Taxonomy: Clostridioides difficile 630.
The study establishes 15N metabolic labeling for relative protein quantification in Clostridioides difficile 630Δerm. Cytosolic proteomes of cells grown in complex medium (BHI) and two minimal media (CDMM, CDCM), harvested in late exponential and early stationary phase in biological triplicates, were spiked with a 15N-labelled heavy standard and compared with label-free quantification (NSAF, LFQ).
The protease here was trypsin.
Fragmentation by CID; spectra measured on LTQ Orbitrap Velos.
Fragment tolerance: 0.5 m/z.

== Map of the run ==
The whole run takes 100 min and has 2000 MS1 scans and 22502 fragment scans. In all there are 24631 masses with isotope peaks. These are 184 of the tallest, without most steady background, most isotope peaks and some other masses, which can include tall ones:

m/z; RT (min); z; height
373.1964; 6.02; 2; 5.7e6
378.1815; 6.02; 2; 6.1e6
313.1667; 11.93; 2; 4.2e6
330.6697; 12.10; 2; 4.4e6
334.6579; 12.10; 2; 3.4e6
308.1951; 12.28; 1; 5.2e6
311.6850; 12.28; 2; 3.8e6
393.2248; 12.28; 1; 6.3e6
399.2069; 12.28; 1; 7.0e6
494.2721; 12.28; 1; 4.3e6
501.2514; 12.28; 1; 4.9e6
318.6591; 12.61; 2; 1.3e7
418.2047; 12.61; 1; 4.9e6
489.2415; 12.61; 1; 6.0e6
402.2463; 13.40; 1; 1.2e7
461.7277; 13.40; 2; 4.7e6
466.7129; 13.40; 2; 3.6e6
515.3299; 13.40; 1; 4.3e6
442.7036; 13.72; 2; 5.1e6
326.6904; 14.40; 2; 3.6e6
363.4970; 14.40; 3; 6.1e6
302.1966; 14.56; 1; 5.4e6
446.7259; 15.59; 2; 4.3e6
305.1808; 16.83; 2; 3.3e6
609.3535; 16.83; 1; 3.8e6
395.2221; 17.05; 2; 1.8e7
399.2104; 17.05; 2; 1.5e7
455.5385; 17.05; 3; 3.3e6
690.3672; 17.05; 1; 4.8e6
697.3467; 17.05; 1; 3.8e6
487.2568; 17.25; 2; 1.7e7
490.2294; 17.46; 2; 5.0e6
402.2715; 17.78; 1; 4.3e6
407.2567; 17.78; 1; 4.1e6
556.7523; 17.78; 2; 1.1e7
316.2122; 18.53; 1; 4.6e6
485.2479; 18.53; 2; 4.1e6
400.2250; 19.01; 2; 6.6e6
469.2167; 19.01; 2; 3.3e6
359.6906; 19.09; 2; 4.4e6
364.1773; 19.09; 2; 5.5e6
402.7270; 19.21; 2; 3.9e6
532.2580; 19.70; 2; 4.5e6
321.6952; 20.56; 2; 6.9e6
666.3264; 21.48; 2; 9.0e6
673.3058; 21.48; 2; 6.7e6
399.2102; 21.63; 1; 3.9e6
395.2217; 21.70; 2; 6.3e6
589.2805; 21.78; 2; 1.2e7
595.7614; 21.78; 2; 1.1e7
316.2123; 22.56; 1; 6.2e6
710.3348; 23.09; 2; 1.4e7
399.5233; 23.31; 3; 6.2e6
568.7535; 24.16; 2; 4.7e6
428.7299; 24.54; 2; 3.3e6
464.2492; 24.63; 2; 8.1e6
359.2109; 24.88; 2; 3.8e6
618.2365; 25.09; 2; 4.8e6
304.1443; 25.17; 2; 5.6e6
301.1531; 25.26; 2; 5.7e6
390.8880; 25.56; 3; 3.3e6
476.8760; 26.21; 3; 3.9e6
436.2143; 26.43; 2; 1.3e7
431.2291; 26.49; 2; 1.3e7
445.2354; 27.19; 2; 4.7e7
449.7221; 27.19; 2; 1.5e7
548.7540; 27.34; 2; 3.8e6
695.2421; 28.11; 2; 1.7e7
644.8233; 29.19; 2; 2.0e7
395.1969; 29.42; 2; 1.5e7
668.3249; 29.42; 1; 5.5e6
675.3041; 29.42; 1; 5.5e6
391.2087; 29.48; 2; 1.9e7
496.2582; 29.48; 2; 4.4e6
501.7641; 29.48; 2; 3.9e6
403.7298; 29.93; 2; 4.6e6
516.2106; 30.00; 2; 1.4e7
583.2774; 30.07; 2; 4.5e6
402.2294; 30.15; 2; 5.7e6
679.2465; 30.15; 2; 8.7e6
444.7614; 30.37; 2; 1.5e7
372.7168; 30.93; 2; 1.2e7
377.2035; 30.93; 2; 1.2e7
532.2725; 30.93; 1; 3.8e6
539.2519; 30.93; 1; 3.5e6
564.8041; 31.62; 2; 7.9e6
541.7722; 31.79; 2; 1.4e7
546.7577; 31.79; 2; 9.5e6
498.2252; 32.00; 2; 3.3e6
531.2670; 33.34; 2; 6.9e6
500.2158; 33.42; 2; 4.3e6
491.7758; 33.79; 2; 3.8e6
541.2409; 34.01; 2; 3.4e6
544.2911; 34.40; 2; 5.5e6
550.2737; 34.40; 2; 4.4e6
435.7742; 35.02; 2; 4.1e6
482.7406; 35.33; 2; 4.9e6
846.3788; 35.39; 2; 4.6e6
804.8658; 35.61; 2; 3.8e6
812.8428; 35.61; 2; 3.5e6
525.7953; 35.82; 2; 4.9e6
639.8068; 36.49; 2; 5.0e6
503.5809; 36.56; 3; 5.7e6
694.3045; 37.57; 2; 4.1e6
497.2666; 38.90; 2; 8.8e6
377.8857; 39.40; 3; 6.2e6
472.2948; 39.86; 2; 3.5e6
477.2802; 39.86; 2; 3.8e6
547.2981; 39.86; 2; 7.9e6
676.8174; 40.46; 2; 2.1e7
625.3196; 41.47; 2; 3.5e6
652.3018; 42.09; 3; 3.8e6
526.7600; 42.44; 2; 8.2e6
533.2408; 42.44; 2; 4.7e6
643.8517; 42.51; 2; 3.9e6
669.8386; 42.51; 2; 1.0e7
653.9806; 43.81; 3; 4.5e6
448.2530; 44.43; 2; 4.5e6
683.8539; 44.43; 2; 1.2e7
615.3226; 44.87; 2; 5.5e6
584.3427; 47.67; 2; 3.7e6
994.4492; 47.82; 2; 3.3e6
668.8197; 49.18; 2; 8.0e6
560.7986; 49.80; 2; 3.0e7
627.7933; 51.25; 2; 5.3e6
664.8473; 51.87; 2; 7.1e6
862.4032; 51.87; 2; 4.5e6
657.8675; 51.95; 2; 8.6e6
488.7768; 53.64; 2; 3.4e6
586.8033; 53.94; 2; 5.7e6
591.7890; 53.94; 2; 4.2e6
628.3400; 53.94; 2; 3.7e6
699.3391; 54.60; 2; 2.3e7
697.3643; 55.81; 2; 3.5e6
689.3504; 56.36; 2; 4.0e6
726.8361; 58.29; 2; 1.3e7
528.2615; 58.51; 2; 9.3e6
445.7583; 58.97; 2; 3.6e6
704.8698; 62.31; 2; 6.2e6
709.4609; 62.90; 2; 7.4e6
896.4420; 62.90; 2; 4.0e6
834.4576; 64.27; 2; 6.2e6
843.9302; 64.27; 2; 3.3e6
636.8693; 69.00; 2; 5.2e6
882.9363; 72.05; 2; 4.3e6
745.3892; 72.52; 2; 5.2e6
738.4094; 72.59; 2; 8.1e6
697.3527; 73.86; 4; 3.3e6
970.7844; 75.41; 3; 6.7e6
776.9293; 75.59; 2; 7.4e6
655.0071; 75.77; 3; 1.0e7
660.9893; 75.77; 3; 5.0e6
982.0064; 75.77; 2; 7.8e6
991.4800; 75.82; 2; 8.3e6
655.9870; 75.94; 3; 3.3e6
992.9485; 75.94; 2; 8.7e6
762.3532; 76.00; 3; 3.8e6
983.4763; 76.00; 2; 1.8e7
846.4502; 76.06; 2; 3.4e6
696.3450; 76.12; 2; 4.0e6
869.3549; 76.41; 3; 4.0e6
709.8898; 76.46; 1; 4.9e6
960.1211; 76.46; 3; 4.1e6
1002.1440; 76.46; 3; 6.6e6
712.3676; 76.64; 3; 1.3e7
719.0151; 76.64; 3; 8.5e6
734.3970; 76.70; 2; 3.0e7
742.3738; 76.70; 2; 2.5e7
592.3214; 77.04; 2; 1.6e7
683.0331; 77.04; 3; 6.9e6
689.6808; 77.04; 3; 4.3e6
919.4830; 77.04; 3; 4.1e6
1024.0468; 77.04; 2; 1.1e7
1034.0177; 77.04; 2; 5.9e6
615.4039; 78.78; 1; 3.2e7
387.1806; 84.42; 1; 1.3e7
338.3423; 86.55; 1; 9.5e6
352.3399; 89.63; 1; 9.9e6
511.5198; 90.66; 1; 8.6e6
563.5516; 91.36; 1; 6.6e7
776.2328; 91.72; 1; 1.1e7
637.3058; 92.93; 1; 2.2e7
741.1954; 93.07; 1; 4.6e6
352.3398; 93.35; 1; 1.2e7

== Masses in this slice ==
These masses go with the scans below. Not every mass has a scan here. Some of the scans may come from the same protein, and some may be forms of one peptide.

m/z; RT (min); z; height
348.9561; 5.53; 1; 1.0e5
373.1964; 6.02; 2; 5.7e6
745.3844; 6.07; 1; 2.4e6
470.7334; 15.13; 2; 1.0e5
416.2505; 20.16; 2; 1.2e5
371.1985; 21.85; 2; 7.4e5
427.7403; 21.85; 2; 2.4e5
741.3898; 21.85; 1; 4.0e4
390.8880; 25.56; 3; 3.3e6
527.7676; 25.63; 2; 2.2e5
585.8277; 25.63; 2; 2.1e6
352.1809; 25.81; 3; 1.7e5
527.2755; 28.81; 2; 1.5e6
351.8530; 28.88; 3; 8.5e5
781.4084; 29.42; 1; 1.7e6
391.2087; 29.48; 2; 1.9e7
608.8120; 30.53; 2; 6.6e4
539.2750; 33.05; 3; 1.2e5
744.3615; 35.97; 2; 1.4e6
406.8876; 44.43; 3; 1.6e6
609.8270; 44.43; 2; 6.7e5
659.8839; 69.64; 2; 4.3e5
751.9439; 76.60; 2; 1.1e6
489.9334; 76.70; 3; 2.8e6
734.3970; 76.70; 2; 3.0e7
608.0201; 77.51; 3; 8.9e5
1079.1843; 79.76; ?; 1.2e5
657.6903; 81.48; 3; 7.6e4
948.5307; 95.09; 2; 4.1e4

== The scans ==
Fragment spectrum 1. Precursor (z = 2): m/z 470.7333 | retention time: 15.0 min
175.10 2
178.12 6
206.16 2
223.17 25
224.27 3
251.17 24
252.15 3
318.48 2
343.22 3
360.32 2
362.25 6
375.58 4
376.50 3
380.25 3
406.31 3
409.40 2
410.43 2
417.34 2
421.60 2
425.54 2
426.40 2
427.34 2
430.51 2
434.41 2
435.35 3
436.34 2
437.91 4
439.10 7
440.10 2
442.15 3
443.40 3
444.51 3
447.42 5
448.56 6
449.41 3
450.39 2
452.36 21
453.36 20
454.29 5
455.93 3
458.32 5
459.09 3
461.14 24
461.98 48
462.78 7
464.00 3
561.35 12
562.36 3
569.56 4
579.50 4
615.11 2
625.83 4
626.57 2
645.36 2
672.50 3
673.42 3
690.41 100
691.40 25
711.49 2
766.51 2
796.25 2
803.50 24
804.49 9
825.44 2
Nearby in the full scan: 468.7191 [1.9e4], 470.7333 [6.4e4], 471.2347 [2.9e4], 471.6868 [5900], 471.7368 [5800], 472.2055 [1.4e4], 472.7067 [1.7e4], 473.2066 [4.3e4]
Assignments:
* 360.32 = y3 +ANR
* 561.35 = y5 +NS
* 690.41 = y6 +E
* 803.50 = y7 +I
* 251.17 = b2 +HI
* 380.25 = b3 +E
* 766.51 = b7
* 343.22 = y3-NH3
* 362.25 = b3-H2O
* 223.17 = a2
* 461.98 = precursor-H2O 2+
* 562.36 = y5 13C
* 691.40 = y6 13C
* 804.49 = y7 13C
Shortlist: {"HIENSANR": 0.99}
From: Oxidative stress glutamate synthase (CD630_08280, Q18A21)

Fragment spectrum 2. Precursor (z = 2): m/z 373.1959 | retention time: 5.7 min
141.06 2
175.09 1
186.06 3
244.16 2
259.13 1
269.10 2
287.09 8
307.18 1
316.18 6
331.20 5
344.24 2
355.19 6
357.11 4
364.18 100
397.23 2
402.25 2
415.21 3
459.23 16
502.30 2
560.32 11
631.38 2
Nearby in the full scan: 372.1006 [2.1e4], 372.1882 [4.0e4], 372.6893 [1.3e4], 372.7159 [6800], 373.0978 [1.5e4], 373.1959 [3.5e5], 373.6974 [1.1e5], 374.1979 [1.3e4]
Assignments:
* 244.16 = y2 +PK
* 331.20 = y3 +S
* 402.25 = y4 +A
* 459.23 = y5 +G
* 560.32 = y6 +T
* 631.38 = y7 +A
* 186.06 = b3 +GGA
* 287.09 = b4 +T
* 344.24 = b5 +G
* 415.21 = b6 +A
* 502.30 = b7 +S
* 269.10 = b4-H2O
* 397.23 = b6-H2O
* 364.18 = precursor-H2O 2+
Shortlist: {"GGATGASPK": 0.99}
From: Oxidative stress glutamate synthase (CD630_08280, Q18A21)

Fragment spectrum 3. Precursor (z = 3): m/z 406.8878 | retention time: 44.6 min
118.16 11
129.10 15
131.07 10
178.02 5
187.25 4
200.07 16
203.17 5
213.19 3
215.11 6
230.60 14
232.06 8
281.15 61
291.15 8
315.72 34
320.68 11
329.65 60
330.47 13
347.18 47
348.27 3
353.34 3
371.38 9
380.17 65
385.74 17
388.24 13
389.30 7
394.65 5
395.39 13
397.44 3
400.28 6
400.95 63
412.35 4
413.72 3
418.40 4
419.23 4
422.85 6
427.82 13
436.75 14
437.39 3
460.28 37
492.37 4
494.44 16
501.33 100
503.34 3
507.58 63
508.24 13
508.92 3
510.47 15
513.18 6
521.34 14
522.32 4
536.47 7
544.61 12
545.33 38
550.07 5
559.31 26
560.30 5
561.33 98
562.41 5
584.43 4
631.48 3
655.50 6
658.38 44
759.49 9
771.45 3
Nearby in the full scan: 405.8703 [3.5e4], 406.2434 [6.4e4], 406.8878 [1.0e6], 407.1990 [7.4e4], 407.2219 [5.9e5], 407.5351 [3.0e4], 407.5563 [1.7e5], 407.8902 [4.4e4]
Assignments:
* 347.18 = y3 +DGR
* 460.28 = y4 +I
* 230.60 = y4 2+
* 561.33 = y5 +T
* 281.15 = y5 2+
* 510.47 = y9 2+
* 200.07 = b2 +AK
* 412.35 = b4 +PD
* 559.31 = b5 +F
* 658.38 = b6 +V
* 329.65 = b6 2+
* 759.49 = b7 +T
* 380.17 = b7 2+
* 436.75 = b8 2+ +I
* 494.44 = b9 2+ +D
* 215.11 = y2-NH3
* 395.39 = y7-H2O 2+
* 320.68 = b6-H2O 2+
* 371.38 = b7-H2O 2+
* 427.82 = b8-H2O 2+
* 400.95 = precursor-H2O 3+
* 560.30 = b5 13C
* 562.41 = y5 13C
Shortlist: {"AKPDFVTIDGR": 0.99}
From: Oxidative stress glutamate synthase (CD630_08280, Q18A21)

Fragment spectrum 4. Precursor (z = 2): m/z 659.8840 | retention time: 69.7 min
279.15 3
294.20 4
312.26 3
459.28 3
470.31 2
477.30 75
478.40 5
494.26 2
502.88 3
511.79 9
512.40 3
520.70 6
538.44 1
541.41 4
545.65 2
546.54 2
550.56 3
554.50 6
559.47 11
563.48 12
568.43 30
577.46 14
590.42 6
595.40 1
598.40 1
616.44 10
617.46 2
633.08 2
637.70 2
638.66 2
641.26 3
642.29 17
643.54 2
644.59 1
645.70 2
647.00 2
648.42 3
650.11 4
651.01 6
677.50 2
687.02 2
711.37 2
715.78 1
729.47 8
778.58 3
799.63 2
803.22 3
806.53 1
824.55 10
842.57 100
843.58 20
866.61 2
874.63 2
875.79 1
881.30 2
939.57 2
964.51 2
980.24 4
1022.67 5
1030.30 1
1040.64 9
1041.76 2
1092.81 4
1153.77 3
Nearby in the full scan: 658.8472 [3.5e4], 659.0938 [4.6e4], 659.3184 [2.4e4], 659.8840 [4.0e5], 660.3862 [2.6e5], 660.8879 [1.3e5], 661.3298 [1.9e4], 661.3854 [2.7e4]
Assignments:
* 279.15 = y2 +IF
* 477.30 = y4 +PT
* 590.42 = y5 +I
* 677.50 = y6 +S
* 778.58 = y7 +T
* 964.51 = y9 +DA
* 541.41 = b5
* 642.29 = b6 +T
* 729.47 = b7 +S
* 842.57 = b8 +I
* 939.57 = b9 +P
* 1040.64 = b10 +T
* 1153.77 = b11 +I
* 577.46 = b11 2+
* 459.28 = y4-H2O
* 824.55 = b8-H2O
* 1022.67 = b10-H2O
* 568.43 = b11-H2O 2+
* 651.01 = precursor-H2O 2+
* 478.40 = y4 13C
* 843.58 = b8 13C
* 1041.76 = b10 13C
Shortlist: {"LLKDATSIPTIF": 0.99}
From: Oxidative stress glutamate synthase (CD630_08280, Q18A21)

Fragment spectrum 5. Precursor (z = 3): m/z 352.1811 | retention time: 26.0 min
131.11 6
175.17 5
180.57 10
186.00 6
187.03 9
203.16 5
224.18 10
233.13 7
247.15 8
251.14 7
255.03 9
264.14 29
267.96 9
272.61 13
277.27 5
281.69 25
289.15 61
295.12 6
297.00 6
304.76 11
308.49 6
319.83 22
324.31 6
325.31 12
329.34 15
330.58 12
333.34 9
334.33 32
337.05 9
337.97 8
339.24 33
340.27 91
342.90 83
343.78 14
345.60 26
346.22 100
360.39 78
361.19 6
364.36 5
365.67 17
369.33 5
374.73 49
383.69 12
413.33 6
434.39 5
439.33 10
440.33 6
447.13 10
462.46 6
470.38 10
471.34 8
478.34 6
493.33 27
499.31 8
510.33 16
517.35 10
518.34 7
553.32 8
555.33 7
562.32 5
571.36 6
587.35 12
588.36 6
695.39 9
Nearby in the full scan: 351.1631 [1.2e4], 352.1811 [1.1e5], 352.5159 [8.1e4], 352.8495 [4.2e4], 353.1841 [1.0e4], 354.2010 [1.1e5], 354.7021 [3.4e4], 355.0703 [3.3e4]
Assignments:
* 175.17 = y1 +R
* 289.15 = y2 +N
* 360.39 = y3 +A
* 447.13 = y4 +S
* 224.18 = y4 2+
* 562.32 = y5 +N(deam)
* 281.69 = y5 2+
* 251.14 = b2 +LH
* 364.36 = b3 +I
* 493.33 = b4 +E
* 247.15 = b4 2+
* 304.76 = b5 2+ +N(deam)
* 695.39 = b6 +S
* 383.69 = b7 2+ +A
* 339.24 = b6-H2O 2+
* 374.73 = b7-H2O 2+
* 361.19 = y3 13C
Shortlist: {"LHIEN(deam)SANR": 0.99}
From: Oxidative stress glutamate synthase (CD630_08280, Q18A21)

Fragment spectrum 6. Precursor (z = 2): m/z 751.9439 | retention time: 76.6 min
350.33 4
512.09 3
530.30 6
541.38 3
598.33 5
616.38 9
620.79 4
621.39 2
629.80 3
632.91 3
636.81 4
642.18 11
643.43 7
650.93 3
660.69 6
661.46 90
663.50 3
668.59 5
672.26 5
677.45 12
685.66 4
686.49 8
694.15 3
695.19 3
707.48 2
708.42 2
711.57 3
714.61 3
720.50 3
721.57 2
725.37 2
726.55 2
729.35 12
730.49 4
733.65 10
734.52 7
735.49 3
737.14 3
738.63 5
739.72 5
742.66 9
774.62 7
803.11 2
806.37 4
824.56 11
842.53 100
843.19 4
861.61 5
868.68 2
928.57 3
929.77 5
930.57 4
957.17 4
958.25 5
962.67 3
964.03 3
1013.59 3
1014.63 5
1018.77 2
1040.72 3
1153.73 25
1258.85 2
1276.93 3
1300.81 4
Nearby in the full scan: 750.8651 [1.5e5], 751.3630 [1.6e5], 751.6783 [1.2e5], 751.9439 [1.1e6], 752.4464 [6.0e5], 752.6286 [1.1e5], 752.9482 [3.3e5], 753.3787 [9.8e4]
Against scan 4, the neutral mass is about 184.12 Da heavier. The peaks in common include scan 4's b5, b7, b8, b10 and b11. Moved by the same mass: scan 4's y4 to 661.46 (y6 here), y5 to 774.62 (y7 here), y6 to 861.61 (y8 here), y7 to 962.67 (y9 here).
Assignments:
* 350.33 = y3 +FAL
* 661.46 = y6 +PTI
* 774.62 = y7 +I
* 861.61 = y8 +S
* 962.67 = y9 +T
* 541.38 = b5
* 729.35 = b7 +TS
* 842.53 = b8 +I
* 1040.72 = b10 +PT
* 1153.73 = b11 +I
* 1300.81 = b12 +F
* 1258.85 = y12-H2O
* 711.57 = b7-H2O
* 824.56 = b8-H2O
* 677.45 = b13-H2O 2+
* 642.18 = b6 or b12-H2O 2+
* 686.49 = b13 2+ or y13-H2O 2+
* 742.66 = precursor-H2O 2+
* 730.49 = b7 13C
Shortlist: {"LLKDATSIPTIFAL": 0.99}
From: Oxidative stress glutamate synthase (CD630_08280, Q18A21)

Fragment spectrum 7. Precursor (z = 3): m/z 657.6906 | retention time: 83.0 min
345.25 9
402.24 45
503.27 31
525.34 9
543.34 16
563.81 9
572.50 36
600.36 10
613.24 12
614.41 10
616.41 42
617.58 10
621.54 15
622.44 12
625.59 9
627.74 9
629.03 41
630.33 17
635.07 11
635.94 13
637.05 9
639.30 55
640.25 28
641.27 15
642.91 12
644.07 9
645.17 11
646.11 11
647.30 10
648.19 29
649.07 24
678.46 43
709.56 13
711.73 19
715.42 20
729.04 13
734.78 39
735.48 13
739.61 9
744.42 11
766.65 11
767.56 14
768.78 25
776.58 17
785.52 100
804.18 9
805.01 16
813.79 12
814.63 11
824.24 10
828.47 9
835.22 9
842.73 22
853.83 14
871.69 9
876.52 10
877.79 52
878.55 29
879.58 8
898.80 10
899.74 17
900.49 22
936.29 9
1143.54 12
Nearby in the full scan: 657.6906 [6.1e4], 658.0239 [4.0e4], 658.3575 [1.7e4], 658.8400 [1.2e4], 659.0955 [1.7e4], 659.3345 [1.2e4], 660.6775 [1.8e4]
Assignments:
* 345.25 = y3 +GLR
* 402.24 = y4 +G
* 503.27 = y5 +T
* 616.41 = y6 +I
* 715.42 = y7 +V
* 828.47 = y8 +L
* 642.91 = y12 2+
* 630.33 = b5
* 1143.54 = b10
* 572.50 = b10 2+
* 629.03 = b11 2+ +L
* 678.46 = b12 2+ +V
* 734.78 = b13 2+ +I
* 785.52 = b14 2+ +T
* 776.58 = b14-H2O 2+
* 805.01 = b15-H2O 2+
* 617.58 = y6 13C
Shortlist: {"YIDTHGLDIDLVITGGLR": 0.99}
From: Oxidative stress glutamate synthase (CD630_08280, Q18A21)

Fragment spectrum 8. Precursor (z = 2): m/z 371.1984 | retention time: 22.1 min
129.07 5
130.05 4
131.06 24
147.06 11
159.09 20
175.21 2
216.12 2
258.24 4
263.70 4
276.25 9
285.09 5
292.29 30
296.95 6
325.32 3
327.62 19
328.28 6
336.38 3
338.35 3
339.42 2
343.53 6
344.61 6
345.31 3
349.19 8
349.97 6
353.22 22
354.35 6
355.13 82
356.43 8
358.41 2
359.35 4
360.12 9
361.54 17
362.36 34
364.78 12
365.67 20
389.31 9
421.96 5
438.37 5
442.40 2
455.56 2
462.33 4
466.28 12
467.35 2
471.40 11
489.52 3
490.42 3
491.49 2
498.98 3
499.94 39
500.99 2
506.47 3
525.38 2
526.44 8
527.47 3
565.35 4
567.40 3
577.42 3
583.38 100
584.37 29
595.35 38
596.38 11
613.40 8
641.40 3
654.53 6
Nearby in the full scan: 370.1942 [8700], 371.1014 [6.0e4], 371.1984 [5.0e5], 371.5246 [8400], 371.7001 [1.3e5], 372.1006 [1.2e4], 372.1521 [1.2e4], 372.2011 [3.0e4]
Assignments:
* 147.06 = y1 +K
* 276.25 = y2 +E
* 389.31 = y3 +I
* 526.44 = y4 +H
* 583.38 = y5 +G
* 292.29 = y5 2+
* 159.09 = b2 +SA
* 216.12 = b3 +G
* 353.22 = b4 +H
* 466.28 = b5 +I
* 595.35 = b6 +E
* 258.24 = y2-H2O
* 565.35 = y5-H2O
* 577.42 = b6-H2O
* 131.06 = a2
* 362.36 = precursor-H2O 2+
* 354.35 = b4 13C
* 467.35 = b5 13C
* 527.47 = y4 13C
* 584.37 = y5 13C
* 596.38 = b6 13C
Shortlist: {"SAGHIEK": 0.99}
From: Oxidative stress glutamate synthase (CD630_08280, Q18A21)

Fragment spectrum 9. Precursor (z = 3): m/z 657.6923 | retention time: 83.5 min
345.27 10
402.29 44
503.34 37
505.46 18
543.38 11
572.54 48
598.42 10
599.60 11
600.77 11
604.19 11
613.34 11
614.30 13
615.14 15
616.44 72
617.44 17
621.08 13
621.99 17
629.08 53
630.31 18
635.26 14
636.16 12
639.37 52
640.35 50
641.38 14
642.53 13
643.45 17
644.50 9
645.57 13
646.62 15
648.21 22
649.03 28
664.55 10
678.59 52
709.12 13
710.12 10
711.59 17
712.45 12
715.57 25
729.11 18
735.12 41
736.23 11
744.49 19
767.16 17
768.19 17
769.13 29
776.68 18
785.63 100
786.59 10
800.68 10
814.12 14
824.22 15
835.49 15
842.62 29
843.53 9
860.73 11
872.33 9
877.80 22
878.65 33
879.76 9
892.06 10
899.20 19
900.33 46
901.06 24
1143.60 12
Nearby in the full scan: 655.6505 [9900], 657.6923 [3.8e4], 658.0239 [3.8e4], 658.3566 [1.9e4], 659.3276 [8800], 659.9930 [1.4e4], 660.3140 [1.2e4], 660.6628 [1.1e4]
The same precursor as scan 7 and at about the same time. The peaks in common include scan 7's b12 2+, b13 2+, b14 2+, y3, y4, y5, y6 and y7.
Assignments:
* 345.27 = y3 +GLR
* 402.29 = y4 +G
* 503.34 = y5 +T
* 616.44 = y6 +I
* 715.57 = y7 +V
* 1143.60 = b10
* 572.54 = b10 2+
* 629.08 = b11 2+ +L
* 678.59 = b12 2+ +V
* 735.12 = b13 2+ +I
* 785.63 = b14 2+ +T
* 814.12 = b15 2+ +G
* 842.62 = b16 2+ +G
* 899.20 = b17 2+ +L
* 598.42 = y6-H2O
* 617.44 = y6 13C
Shortlist: {"YIDTHGLDIDLVITGGLR": 0.99}
From: Oxidative stress glutamate synthase (CD630_08280, Q18A21)

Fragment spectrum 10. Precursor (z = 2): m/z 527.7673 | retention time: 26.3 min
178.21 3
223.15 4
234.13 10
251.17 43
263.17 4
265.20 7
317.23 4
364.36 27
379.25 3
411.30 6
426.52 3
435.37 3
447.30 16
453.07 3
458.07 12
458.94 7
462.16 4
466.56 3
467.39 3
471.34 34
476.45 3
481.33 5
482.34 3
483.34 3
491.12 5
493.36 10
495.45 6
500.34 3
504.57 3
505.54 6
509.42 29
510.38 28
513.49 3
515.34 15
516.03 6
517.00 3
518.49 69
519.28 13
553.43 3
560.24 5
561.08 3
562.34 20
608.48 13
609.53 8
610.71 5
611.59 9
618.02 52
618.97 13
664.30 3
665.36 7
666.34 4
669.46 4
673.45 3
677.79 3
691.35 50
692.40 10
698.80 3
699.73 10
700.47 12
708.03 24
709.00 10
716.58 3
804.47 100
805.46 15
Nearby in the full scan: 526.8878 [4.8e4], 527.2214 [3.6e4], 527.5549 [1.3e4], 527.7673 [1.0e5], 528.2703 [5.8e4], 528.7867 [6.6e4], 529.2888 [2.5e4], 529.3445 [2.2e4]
The same neutral mass as scan 5, at another charge and at about the same time. Recurring here: scan 5's b2, b3, b4, y4 and y5.
Assignments:
* 447.30 = y4
* 562.34 = y5 +N(deam)
* 691.35 = y6 +E
* 804.47 = y7 +I
* 471.34 = y8 2+ +H
* 251.17 = b2 +LH
* 364.36 = b3 +I
* 493.36 = b4 +E
* 608.48 = b5 +N(deam)
* 673.45 = y6-H2O
* 223.15 = a2
* 518.49 = precursor-H2O 2+
* 692.40 = y6 13C
* 805.46 = y7 13C
Shortlist: {"LHIEN(deam)SANR": 0.98}
From: Oxidative stress glutamate synthase (CD630_08280, Q18A21)

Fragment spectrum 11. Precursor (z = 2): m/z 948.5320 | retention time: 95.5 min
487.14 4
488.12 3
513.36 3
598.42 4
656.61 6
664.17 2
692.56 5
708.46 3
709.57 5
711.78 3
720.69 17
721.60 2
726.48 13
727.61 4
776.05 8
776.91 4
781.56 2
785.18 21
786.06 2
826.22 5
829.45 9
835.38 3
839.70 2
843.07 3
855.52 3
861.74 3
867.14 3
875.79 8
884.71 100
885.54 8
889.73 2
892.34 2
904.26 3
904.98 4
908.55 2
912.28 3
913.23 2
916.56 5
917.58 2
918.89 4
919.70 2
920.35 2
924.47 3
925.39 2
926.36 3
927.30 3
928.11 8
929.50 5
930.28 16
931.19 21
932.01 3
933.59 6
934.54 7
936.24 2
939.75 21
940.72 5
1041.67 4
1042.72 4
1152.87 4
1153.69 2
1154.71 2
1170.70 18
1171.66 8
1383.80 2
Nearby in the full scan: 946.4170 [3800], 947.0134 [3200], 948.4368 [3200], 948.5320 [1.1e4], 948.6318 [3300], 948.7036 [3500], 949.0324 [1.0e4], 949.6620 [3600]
Assignments:
* 513.36 = y5
* 720.69 = y13 2+
* 785.18 = y14 2+ +E
* 1383.80 = b12
* 726.48 = b6 or y7
* 1170.70 = y11 or b10
* 939.75 = precursor-H2O 2+
Shortlist: {"LVDELREVSEGRPIGVK": 0.99}
From: Oxidative stress glutamate synthase (CD630_08280, Q18A21)

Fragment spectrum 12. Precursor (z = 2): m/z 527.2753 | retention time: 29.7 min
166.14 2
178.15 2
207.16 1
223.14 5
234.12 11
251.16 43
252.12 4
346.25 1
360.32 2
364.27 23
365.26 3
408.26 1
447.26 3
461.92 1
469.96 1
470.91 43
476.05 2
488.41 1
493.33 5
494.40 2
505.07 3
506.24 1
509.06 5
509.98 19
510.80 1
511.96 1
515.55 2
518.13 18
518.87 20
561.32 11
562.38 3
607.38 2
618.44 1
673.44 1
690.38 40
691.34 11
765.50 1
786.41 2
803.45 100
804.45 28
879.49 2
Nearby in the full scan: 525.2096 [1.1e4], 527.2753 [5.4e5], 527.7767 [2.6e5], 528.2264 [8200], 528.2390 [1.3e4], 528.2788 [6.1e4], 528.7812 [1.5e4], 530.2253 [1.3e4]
Relative to scan 10, the neutral mass is about 0.98 Da lighter. Recurring here: that scan's b2, b3, b4, y4 and y8 2+.
Assignments:
* 447.26 = y4
* 561.32 = y5 +N
* 690.38 = y6 +E
* 803.45 = y7 +I
* 470.91 = y8 2+ +H
* 251.16 = b2 +LH
* 364.27 = b3 +I
* 493.33 = b4 +E
* 607.38 = b5 +N
* 879.49 = b8 +SAN
* 234.12 = b2-NH3
* 223.14 = a2
* 518.13 = precursor-H2O 2+
* 365.26 = b3 13C
* 494.40 = b4 13C
* 562.38 = y5 13C
* 691.34 = y6 13C
* 804.45 = y7 13C
Shortlist: {"LHIENSANR": 0.99}
From: Oxidative stress glutamate synthase (CD630_08280, Q18A21)

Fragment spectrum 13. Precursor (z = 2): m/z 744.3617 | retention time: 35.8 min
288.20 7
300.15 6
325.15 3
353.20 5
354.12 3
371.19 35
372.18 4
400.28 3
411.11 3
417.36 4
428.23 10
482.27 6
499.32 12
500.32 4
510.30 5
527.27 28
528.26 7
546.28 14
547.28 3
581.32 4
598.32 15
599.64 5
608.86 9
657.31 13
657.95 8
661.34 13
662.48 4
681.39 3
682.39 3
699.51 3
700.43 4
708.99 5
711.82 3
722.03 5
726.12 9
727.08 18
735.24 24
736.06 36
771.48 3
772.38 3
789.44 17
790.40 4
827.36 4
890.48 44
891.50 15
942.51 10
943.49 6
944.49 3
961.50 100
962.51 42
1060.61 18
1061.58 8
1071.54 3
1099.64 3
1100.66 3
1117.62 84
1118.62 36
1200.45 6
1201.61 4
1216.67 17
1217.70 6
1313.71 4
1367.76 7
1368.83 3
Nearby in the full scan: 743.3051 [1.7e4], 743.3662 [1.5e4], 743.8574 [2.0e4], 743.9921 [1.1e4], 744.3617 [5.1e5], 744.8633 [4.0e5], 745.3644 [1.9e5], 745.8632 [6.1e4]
Assignments:
* 288.20 = y2 +LR
* 417.36 = y3 +E
* 546.28 = y4 +E
* 661.34 = y5 +D
* 789.44 = y6 +Q
* 890.48 = y7 +T
* 961.50 = y8 +A
* 1060.61 = y9 +V
* 1117.62 = y10 +G
* 1216.67 = y11 +V
* 608.86 = y11 2+
* 657.31 = y12 2+ +P
* 371.19 = b3 +C(pam)PV
* 428.23 = b4 +G
* 527.27 = b5 +V
* 598.32 = b6 +A
* 699.51 = b7 +T
* 827.36 = b8 +Q
* 942.51 = b9 +D
* 1071.54 = b10 +E
* 1200.45 = b11 +E
* 771.48 = y6-H2O
* 1099.64 = y10-H2O
* 1100.66 = y10-NH3
* 353.20 = b3-H2O
* 510.30 = b5-NH3
* 681.39 = b7-H2O
* 499.32 = a5
* 735.24 = precursor-H2O 2+
* 372.18 = b3 13C
* 547.28 = y4 13C
* 662.48 = y5 13C
* 790.40 = y6 13C
* 891.50 = y7 13C
* 962.51 = y8 13C
* 1061.58 = y9 13C
* 1118.62 = y10 13C
* 1201.61 = b11 13C
* 1217.70 = y11 13C
Shortlist: {"C(pam)PVGVATQDEELR": 0.99}
From: Oxidative stress glutamate synthase (CD630_08280, Q18A21)

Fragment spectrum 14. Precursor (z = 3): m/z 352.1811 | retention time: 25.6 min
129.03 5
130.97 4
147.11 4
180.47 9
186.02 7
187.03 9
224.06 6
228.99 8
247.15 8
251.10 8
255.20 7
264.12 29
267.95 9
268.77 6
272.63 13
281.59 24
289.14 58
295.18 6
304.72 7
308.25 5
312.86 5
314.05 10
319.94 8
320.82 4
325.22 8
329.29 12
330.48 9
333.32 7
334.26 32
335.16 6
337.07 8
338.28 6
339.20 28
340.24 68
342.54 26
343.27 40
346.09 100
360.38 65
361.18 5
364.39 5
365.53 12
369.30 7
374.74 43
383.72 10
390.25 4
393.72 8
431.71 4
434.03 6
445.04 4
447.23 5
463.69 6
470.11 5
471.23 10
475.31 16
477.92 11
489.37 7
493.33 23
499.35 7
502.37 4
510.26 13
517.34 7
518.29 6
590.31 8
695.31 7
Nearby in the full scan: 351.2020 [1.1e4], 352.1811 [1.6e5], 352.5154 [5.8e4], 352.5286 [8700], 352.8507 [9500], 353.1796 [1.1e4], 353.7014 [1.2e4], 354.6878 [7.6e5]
Same precursor as scan 5 and at about the same time. Recurring here: that scan's b4 2+, b5 2+, b6, b7 2+, y2, y3, y4 and y5 2+.
Assignments:
* 289.14 = y2 +NR
* 360.38 = y3 +A
* 447.23 = y4 +S
* 281.59 = y5 2+ +N(deam)
* 471.23 = y8 2+ +HIE
* 251.10 = b2 +LH
* 364.39 = b3 +I
* 493.33 = b4 +E
* 247.15 = b4 2+
* 304.72 = b5 2+ +N(deam)
* 695.31 = b6 +S
* 383.72 = b7 2+ +A
* 475.31 = b4-H2O
* 339.20 = b6-H2O 2+
* 374.74 = b7-H2O 2+
Shortlist: {"LHIEN(deam)SANR": 0.99}
From: Oxidative stress glutamate synthase (CD630_08280, Q18A21)

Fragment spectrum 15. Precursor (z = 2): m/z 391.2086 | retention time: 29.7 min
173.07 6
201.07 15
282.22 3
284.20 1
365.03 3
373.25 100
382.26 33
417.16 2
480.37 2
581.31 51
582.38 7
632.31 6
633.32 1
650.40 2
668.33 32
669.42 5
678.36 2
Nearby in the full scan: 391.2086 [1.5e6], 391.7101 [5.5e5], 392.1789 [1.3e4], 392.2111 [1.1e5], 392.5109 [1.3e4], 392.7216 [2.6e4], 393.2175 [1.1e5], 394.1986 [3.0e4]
Assignments:
* 581.31 = y5
* 668.33 = y6 +S
* 201.07 = b2 +IS
* 417.16 = b4 +TD
* 282.22 = y5-H2O 2+
* 650.40 = y6-H2O
* 284.20 = b3-H2O
* 173.07 = a2
* 382.26 = precursor-H2O 2+
* 582.38 = y5 13C
* 669.42 = y6 13C
Shortlist: {"ISTDFAK": 0.99}
From: Oxidative stress glutamate synthase (CD630_08280, Q18A21)

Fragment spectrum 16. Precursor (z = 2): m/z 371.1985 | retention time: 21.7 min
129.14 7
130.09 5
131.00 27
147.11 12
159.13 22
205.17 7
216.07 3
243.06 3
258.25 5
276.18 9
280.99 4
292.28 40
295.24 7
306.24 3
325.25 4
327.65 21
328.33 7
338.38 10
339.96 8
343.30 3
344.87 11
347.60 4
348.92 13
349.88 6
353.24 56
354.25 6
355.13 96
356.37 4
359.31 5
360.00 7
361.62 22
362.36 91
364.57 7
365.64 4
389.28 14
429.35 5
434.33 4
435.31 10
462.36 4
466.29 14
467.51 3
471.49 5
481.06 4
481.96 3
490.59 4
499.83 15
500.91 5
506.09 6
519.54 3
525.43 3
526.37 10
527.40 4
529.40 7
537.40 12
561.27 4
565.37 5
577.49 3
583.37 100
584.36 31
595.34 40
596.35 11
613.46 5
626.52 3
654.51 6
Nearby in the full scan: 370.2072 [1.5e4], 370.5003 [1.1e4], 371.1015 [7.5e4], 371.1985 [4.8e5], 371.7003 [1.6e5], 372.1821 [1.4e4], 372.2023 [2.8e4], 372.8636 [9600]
Same precursor as scan 8 and at about the same time. Recurring here: that scan's b5, b6, y1, y2, y3, y4, y5 and y5 2+.
Assignments:
* 147.11 = y1 +K
* 276.18 = y2 +E
* 389.28 = y3 +I
* 526.37 = y4 +H
* 583.37 = y5 +G
* 292.28 = y5 2+
* 327.65 = y6 2+ +A
* 159.13 = b2 +SA
* 216.07 = b3 +G
* 353.24 = b4 +H
* 466.29 = b5 +I
* 595.34 = b6 +E
* 129.14 = y1-H2O
* 565.37 = y5-H2O
* 131.00 = a2
* 325.25 = a4
* 362.36 = precursor-H2O 2+
* 354.25 = b4 13C
* 527.40 = y4 13C
* 584.36 = y5 13C
* 596.35 = b6 13C
Shortlist: {"SAGHIEK": 0.99}
From: Oxidative stress glutamate synthase (CD630_08280, Q18A21)

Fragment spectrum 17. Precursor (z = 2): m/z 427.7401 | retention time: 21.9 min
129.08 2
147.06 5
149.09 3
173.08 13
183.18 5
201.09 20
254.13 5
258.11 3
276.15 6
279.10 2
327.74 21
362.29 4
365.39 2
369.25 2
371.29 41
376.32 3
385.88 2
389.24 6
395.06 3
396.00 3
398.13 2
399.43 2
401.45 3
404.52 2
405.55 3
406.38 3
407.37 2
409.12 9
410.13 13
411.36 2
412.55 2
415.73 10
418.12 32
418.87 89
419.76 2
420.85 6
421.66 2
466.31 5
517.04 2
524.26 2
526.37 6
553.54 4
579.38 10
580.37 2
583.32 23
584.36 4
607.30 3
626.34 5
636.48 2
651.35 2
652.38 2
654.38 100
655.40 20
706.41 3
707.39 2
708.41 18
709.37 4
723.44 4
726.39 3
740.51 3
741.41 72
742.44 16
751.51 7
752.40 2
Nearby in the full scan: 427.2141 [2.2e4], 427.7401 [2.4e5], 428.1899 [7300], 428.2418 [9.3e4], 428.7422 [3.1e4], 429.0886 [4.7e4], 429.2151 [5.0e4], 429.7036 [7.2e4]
Against scan 16, this peptide measures about 113.08 Da heavier. The two peak together, so the shorter may have broken off the longer in the ion source. Recurring here: that scan's y1, y2, y3, y4, y5 and y6 2+. Moved by the same mass: scan 16's b4 to 466.31 (b5 here), b5 to 579.38 (b6 here), b6 to 708.41 (b7 here).
Assignments:
* 147.06 = y1 +K
* 276.15 = y2 +E
* 389.24 = y3 +I
* 526.37 = y4 +H
* 583.32 = y5 +G
* 654.38 = y6 +A
* 327.74 = y6 2+
* 741.41 = y7 +S
* 201.09 = b2 +IS
* 466.31 = b5 +AGH
* 579.38 = b6 +I
* 708.41 = b7 +E
* 723.44 = y7-H2O
* 183.18 = b2-H2O
* 254.13 = b3-H2O
* 173.08 = a2
* 371.29 = y7 2+ or y3-H2O
* 418.87 = precursor-H2O 2+
* 580.37 = b6 13C
* 584.36 = y5 13C
* 655.40 = y6 13C
* 709.37 = b7 13C
* 742.44 = y7 13C
Shortlist: {"ISAGHIEK": 0.99}
From: Oxidative stress glutamate synthase (CD630_08280, Q18A21)

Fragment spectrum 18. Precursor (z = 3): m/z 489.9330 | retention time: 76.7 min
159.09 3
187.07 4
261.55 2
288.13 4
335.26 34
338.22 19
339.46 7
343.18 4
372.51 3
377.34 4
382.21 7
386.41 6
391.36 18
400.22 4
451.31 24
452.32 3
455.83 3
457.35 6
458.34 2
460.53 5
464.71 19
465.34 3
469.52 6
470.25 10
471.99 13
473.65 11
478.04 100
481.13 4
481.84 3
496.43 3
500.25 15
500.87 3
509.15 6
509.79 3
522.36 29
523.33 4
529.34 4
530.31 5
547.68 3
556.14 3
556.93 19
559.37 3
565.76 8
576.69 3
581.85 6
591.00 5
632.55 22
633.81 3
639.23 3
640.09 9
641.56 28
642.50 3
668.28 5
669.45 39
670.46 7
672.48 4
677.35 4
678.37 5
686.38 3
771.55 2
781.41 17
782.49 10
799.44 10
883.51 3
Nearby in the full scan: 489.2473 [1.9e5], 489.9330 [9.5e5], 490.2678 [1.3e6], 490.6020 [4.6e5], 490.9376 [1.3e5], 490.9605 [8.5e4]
Assignments:
* 338.22 = y2 +YR
* 451.31 = y3 +L
* 522.36 = y4 +A
* 669.45 = y5 +F
* 883.51 = y7 +TI
* 591.00 = y10 2+ +SIP
* 641.56 = y11 2+ +T
* 187.07 = b2 +DA
* 288.13 = b3 +T
* 686.38 = b7
* 799.44 = b8 +I
* 400.22 = b8 2+
* 473.65 = b9 2+ +F
* 565.76 = b11 2+ +AL
* 632.55 = y11-H2O 2+
* 470.25 = b5-H2O
* 781.41 = b8-H2O
* 391.36 = b8-H2O 2+
* 464.71 = b9-H2O 2+
* 500.25 = b10-H2O 2+
* 556.93 = b11-H2O 2+
* 159.09 = a2
* 452.32 = y3 13C
* 523.33 = y4 13C
* 670.46 = y5 13C
Shortlist: {"DATSIPTIFALYR": 0.99}
From: Oxidative stress glutamate synthase (CD630_08280, Q18A21)

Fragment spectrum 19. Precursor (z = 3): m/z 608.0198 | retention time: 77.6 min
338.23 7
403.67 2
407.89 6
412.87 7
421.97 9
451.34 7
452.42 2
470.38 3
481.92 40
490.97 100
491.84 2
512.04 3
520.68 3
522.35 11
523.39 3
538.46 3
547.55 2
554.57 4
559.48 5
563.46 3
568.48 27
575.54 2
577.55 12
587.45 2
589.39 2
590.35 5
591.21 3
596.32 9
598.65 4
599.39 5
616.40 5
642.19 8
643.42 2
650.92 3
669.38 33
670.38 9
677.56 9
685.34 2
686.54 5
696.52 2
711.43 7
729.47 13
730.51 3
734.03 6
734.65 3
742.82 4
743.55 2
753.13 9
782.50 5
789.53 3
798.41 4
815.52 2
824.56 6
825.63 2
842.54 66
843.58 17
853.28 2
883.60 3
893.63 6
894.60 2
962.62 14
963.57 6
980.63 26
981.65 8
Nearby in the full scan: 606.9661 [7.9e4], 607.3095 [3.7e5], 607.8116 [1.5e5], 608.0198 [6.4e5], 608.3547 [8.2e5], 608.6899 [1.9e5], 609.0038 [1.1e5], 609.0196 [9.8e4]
Against scan 6, the neutral mass is about 319.16 Da heavier. Recurring here: scan 6's b7 and b8. Shifted by that mass: scan 6's y3 to 669.38 (y5 here), y6 to 980.63 (y8 here).
Assignments:
* 338.23 = y2 +YR
* 451.34 = y3 +L
* 522.35 = y4 +A
* 669.38 = y5 +F
* 782.50 = y6 +I
* 883.60 = y7 +T
* 980.63 = y8 +P
* 490.97 = y8 2+
* 547.55 = y9 2+ +I
* 729.47 = b7
* 842.54 = b8 +I
* 421.97 = b8 2+
* 577.55 = b11 2+ +PTI
* 650.92 = b12 2+ +F
* 686.54 = b13 2+ +A
* 962.62 = y8-H2O
* 481.92 = y8-H2O 2+
* 711.43 = b7-H2O
* 568.48 = b11-H2O 2+
* 670.38 = y5 13C
* 730.51 = b7 13C
* 843.58 = b8 13C
* 981.65 = y8 13C
Shortlist: {"LLKDATSIPTIFALYR": 0.99}
From: Oxidative stress glutamate synthase (CD630_08280, Q18A21)

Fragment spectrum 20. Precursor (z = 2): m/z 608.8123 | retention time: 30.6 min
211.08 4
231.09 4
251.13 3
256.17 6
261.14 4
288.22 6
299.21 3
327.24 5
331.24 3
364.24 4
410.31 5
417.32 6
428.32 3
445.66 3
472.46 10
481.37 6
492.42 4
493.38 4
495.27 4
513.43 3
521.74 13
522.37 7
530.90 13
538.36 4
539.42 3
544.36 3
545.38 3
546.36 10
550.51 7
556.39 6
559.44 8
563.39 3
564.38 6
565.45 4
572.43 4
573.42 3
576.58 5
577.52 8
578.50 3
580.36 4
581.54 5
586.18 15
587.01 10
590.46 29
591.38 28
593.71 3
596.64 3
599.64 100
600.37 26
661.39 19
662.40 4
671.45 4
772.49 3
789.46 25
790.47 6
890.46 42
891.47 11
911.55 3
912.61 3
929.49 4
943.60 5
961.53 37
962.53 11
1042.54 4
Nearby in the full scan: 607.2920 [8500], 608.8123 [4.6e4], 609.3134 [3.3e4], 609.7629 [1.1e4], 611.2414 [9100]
Compared with scan 13, the neutral mass is about 271.10 Da lighter. The peaks in common include that scan's y2, y3, y4, y5, y6, y7 and y8. Moved by the same mass: that scan's b5 to 256.17 (b3 here), b6 to 327.24 (b4 here), b7 to 428.32 (b5 here), b8 to 556.39 (b6 here), b9 to 671.45 (b7 here).
Assignments:
* 288.22 = y2 +LR
* 417.32 = y3 +E
* 546.36 = y4 +E
* 661.39 = y5 +D
* 331.24 = y5 2+
* 789.46 = y6 +Q
* 890.46 = y7 +T
* 961.53 = y8 +A
* 530.90 = y9 2+ +V
* 256.17 = b3 +VGV
* 327.24 = b4 +A
* 428.32 = b5 +T
* 556.39 = b6 +Q
* 671.45 = b7 +D
* 929.49 = b9 +EE
* 943.60 = y8-H2O
* 472.46 = y8-H2O 2+
* 410.31 = b5-H2O
* 538.36 = b6-H2O
* 911.55 = b9-H2O
* 299.21 = a4
* 599.64 = precursor-H2O 2+
* 662.40 = y5 13C
* 790.47 = y6 13C
* 891.47 = y7 13C
* 962.53 = y8 13C
Shortlist: {"VGVATQDEELR": 0.99}
From: Oxidative stress glutamate synthase (CD630_08280, Q18A21)

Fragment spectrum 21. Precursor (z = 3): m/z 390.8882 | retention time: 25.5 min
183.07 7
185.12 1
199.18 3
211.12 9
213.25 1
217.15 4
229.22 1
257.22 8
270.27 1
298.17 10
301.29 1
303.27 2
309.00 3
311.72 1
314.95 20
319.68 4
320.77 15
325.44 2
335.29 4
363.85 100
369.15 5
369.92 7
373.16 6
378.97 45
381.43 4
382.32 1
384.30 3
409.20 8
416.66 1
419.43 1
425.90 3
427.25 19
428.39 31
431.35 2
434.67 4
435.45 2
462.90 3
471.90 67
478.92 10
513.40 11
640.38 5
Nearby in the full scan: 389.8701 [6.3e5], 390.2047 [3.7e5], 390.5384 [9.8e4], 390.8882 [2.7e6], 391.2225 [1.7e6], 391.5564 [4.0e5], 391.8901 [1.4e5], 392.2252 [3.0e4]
Assignments:
* 303.27 = y3 +GVK
* 513.40 = y5 +PI
* 257.22 = y5 2+
* 335.29 = y6 2+ +R
* 363.85 = y7 2+ +G
* 428.39 = y8 2+ +E
* 471.90 = y9 2+ +S
* 314.95 = y9 3+
* 434.67 = b8 2+
* 211.12 = b2-H2O
* 298.17 = b3-H2O
* 427.25 = b4-H2O
* 640.38 = b6-H2O
* 320.77 = b6-H2O 2+
Shortlist: {"EVSEGRPIGVK": 0.99}
From: Oxidative stress glutamate synthase (CD630_08280, Q18A21)

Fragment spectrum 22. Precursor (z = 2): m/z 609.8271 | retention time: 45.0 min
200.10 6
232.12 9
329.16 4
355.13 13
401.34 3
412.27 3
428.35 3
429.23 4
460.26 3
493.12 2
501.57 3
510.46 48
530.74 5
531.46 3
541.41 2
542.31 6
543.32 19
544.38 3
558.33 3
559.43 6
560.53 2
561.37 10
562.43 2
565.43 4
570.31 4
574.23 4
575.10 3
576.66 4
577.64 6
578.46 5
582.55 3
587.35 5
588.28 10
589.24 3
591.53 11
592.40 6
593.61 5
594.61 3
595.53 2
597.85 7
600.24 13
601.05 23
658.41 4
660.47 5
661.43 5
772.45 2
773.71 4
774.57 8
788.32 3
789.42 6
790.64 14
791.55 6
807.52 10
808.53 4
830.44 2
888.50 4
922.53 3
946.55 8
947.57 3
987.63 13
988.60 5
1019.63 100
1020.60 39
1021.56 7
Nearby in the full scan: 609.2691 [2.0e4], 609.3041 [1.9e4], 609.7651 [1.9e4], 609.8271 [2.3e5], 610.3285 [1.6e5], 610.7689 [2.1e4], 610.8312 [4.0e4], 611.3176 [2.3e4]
Same neutral mass as scan 3, at another charge and at about the same time. The peaks in common include that scan's b4, b5, b6, y4, y5 and y9 2+.
Assignments:
* 232.12 = y2 +GR
* 460.26 = y4 +ID
* 561.37 = y5 +T
* 660.47 = y6 +V
* 807.52 = y7 +F
* 922.53 = y8 +D
* 1019.63 = y9 +P
* 510.46 = y9 2+
* 412.27 = b4
* 559.43 = b5 +F
* 658.41 = b6 +V
* 987.63 = b9 +TID
* 543.32 = y5-H2O
* 789.42 = y7-H2O
* 541.41 = b5-H2O
* 542.31 = b5-NH3
* 601.05 = precursor-H2O 2+
* 560.53 = b5 13C
* 562.43 = y5 13C
* 808.53 = y7 13C
* 988.60 = b9 13C
* 1020.60 = y9 13C
Shortlist: {"AKPDFVTIDGR": 0.99}
From: Oxidative stress glutamate synthase (CD630_08280, Q18A21)

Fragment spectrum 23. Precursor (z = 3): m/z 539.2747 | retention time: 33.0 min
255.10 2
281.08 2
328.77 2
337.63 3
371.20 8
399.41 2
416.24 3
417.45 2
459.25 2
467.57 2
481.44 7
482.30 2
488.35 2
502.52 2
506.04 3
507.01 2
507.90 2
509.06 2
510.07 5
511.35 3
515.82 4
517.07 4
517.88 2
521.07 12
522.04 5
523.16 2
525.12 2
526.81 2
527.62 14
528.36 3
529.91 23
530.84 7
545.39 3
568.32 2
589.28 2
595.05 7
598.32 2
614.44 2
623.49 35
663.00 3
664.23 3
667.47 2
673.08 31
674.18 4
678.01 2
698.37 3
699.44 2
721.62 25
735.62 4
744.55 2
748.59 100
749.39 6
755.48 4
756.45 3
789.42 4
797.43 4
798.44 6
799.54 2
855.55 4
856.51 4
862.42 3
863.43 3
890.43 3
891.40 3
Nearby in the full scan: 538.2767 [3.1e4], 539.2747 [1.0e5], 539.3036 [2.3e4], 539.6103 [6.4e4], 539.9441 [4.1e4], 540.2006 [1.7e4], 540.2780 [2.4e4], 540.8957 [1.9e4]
Against scan 13, this peptide measures about 128.09 Da heavier. Recurring here: that scan's b3. Moved by the same mass, divided by the ion's charge: scan 13's y5 to 789.42 (y6 here), y11 2+ to 673.08 (y12 2+ here), y12 2+ to 721.62 (y13 2+ here).
Assignments:
* 789.42 = y6
* 623.49 = y11 2+
* 673.08 = y12 2+ +V
* 721.62 = y13 2+ +P
* 371.20 = b3 +C(pam)PV
Shortlist: {"C(pam)PVGVATQDEELRK": 0.99}
From: Oxidative stress glutamate synthase (CD630_08280, Q18A21)

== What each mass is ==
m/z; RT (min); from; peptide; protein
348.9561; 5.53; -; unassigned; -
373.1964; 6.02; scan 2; GGATGASPK; Oxidative stress glutamate synthase (Q18A21)
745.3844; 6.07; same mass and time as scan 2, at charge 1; GGATGASPK; Oxidative stress glutamate synthase (Q18A21)
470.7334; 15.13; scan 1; HIENSANR; Oxidative stress glutamate synthase (Q18A21)
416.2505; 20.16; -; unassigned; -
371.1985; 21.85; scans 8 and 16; SAGHIEK; Oxidative stress glutamate synthase (Q18A21)
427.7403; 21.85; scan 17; ISAGHIEK; Oxidative stress glutamate synthase (Q18A21)
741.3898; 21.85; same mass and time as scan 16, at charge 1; SAGHIEK; Oxidative stress glutamate synthase (Q18A21)
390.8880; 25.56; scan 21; EVSEGRPIGVK; Oxidative stress glutamate synthase (Q18A21)
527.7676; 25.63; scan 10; LHIEN(deam)SANR; Oxidative stress glutamate synthase (Q18A21)
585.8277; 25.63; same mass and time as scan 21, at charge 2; EVSEGRPIGVK; Oxidative stress glutamate synthase (Q18A21)
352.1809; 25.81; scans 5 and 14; LHIEN(deam)SANR; Oxidative stress glutamate synthase (Q18A21)
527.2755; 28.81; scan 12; LHIENSANR; Oxidative stress glutamate synthase (Q18A21)
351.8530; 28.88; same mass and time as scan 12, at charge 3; LHIENSANR; Oxidative stress glutamate synthase (Q18A21)
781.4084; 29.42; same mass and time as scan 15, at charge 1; ISTDFAK; Oxidative stress glutamate synthase (Q18A21)
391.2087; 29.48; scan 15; ISTDFAK; Oxidative stress glutamate synthase (Q18A21)
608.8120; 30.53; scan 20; VGVATQDEELR; Oxidative stress glutamate synthase (Q18A21)
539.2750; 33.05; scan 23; C(pam)PVGVATQDEELRK; Oxidative stress glutamate synthase (Q18A21)
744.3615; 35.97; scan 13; C(pam)PVGVATQDEELR; Oxidative stress glutamate synthase (Q18A21)
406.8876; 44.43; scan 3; AKPDFVTIDGR; Oxidative stress glutamate synthase (Q18A21)
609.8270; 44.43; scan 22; AKPDFVTIDGR; Oxidative stress glutamate synthase (Q18A21)
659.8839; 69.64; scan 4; LLKDATSIPTIF; Oxidative stress glutamate synthase (Q18A21)
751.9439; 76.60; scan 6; LLKDATSIPTIFAL; Oxidative stress glutamate synthase (Q18A21)
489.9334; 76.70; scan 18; DATSIPTIFALYR; Oxidative stress glutamate synthase (Q18A21)
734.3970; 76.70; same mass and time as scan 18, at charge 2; DATSIPTIFALYR; Oxidative stress glutamate synthase (Q18A21)
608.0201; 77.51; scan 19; LLKDATSIPTIFALYR; Oxidative stress glutamate synthase (Q18A21)
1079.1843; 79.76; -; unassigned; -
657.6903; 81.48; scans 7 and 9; YIDTHGLDIDLVITGGLR; Oxidative stress glutamate synthase (Q18A21)
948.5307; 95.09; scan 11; LVDELREVSEGRPIGVK; Oxidative stress glutamate synthase (Q18A21)

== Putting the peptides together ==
- Scans 1, 2, 3, 4, 5, 6, 7, 8, 9, 10, 11, 12, 13, 14, 15, 16, 17, 18, 19, 20, 21, 22 and 23: 17 peptides of Oxidative stress glutamate synthase (CD630_08280, Q18A21). These scans cover residues 282-306, 314-349, 353-377, 409-422 and 424-432 of its 480 residues.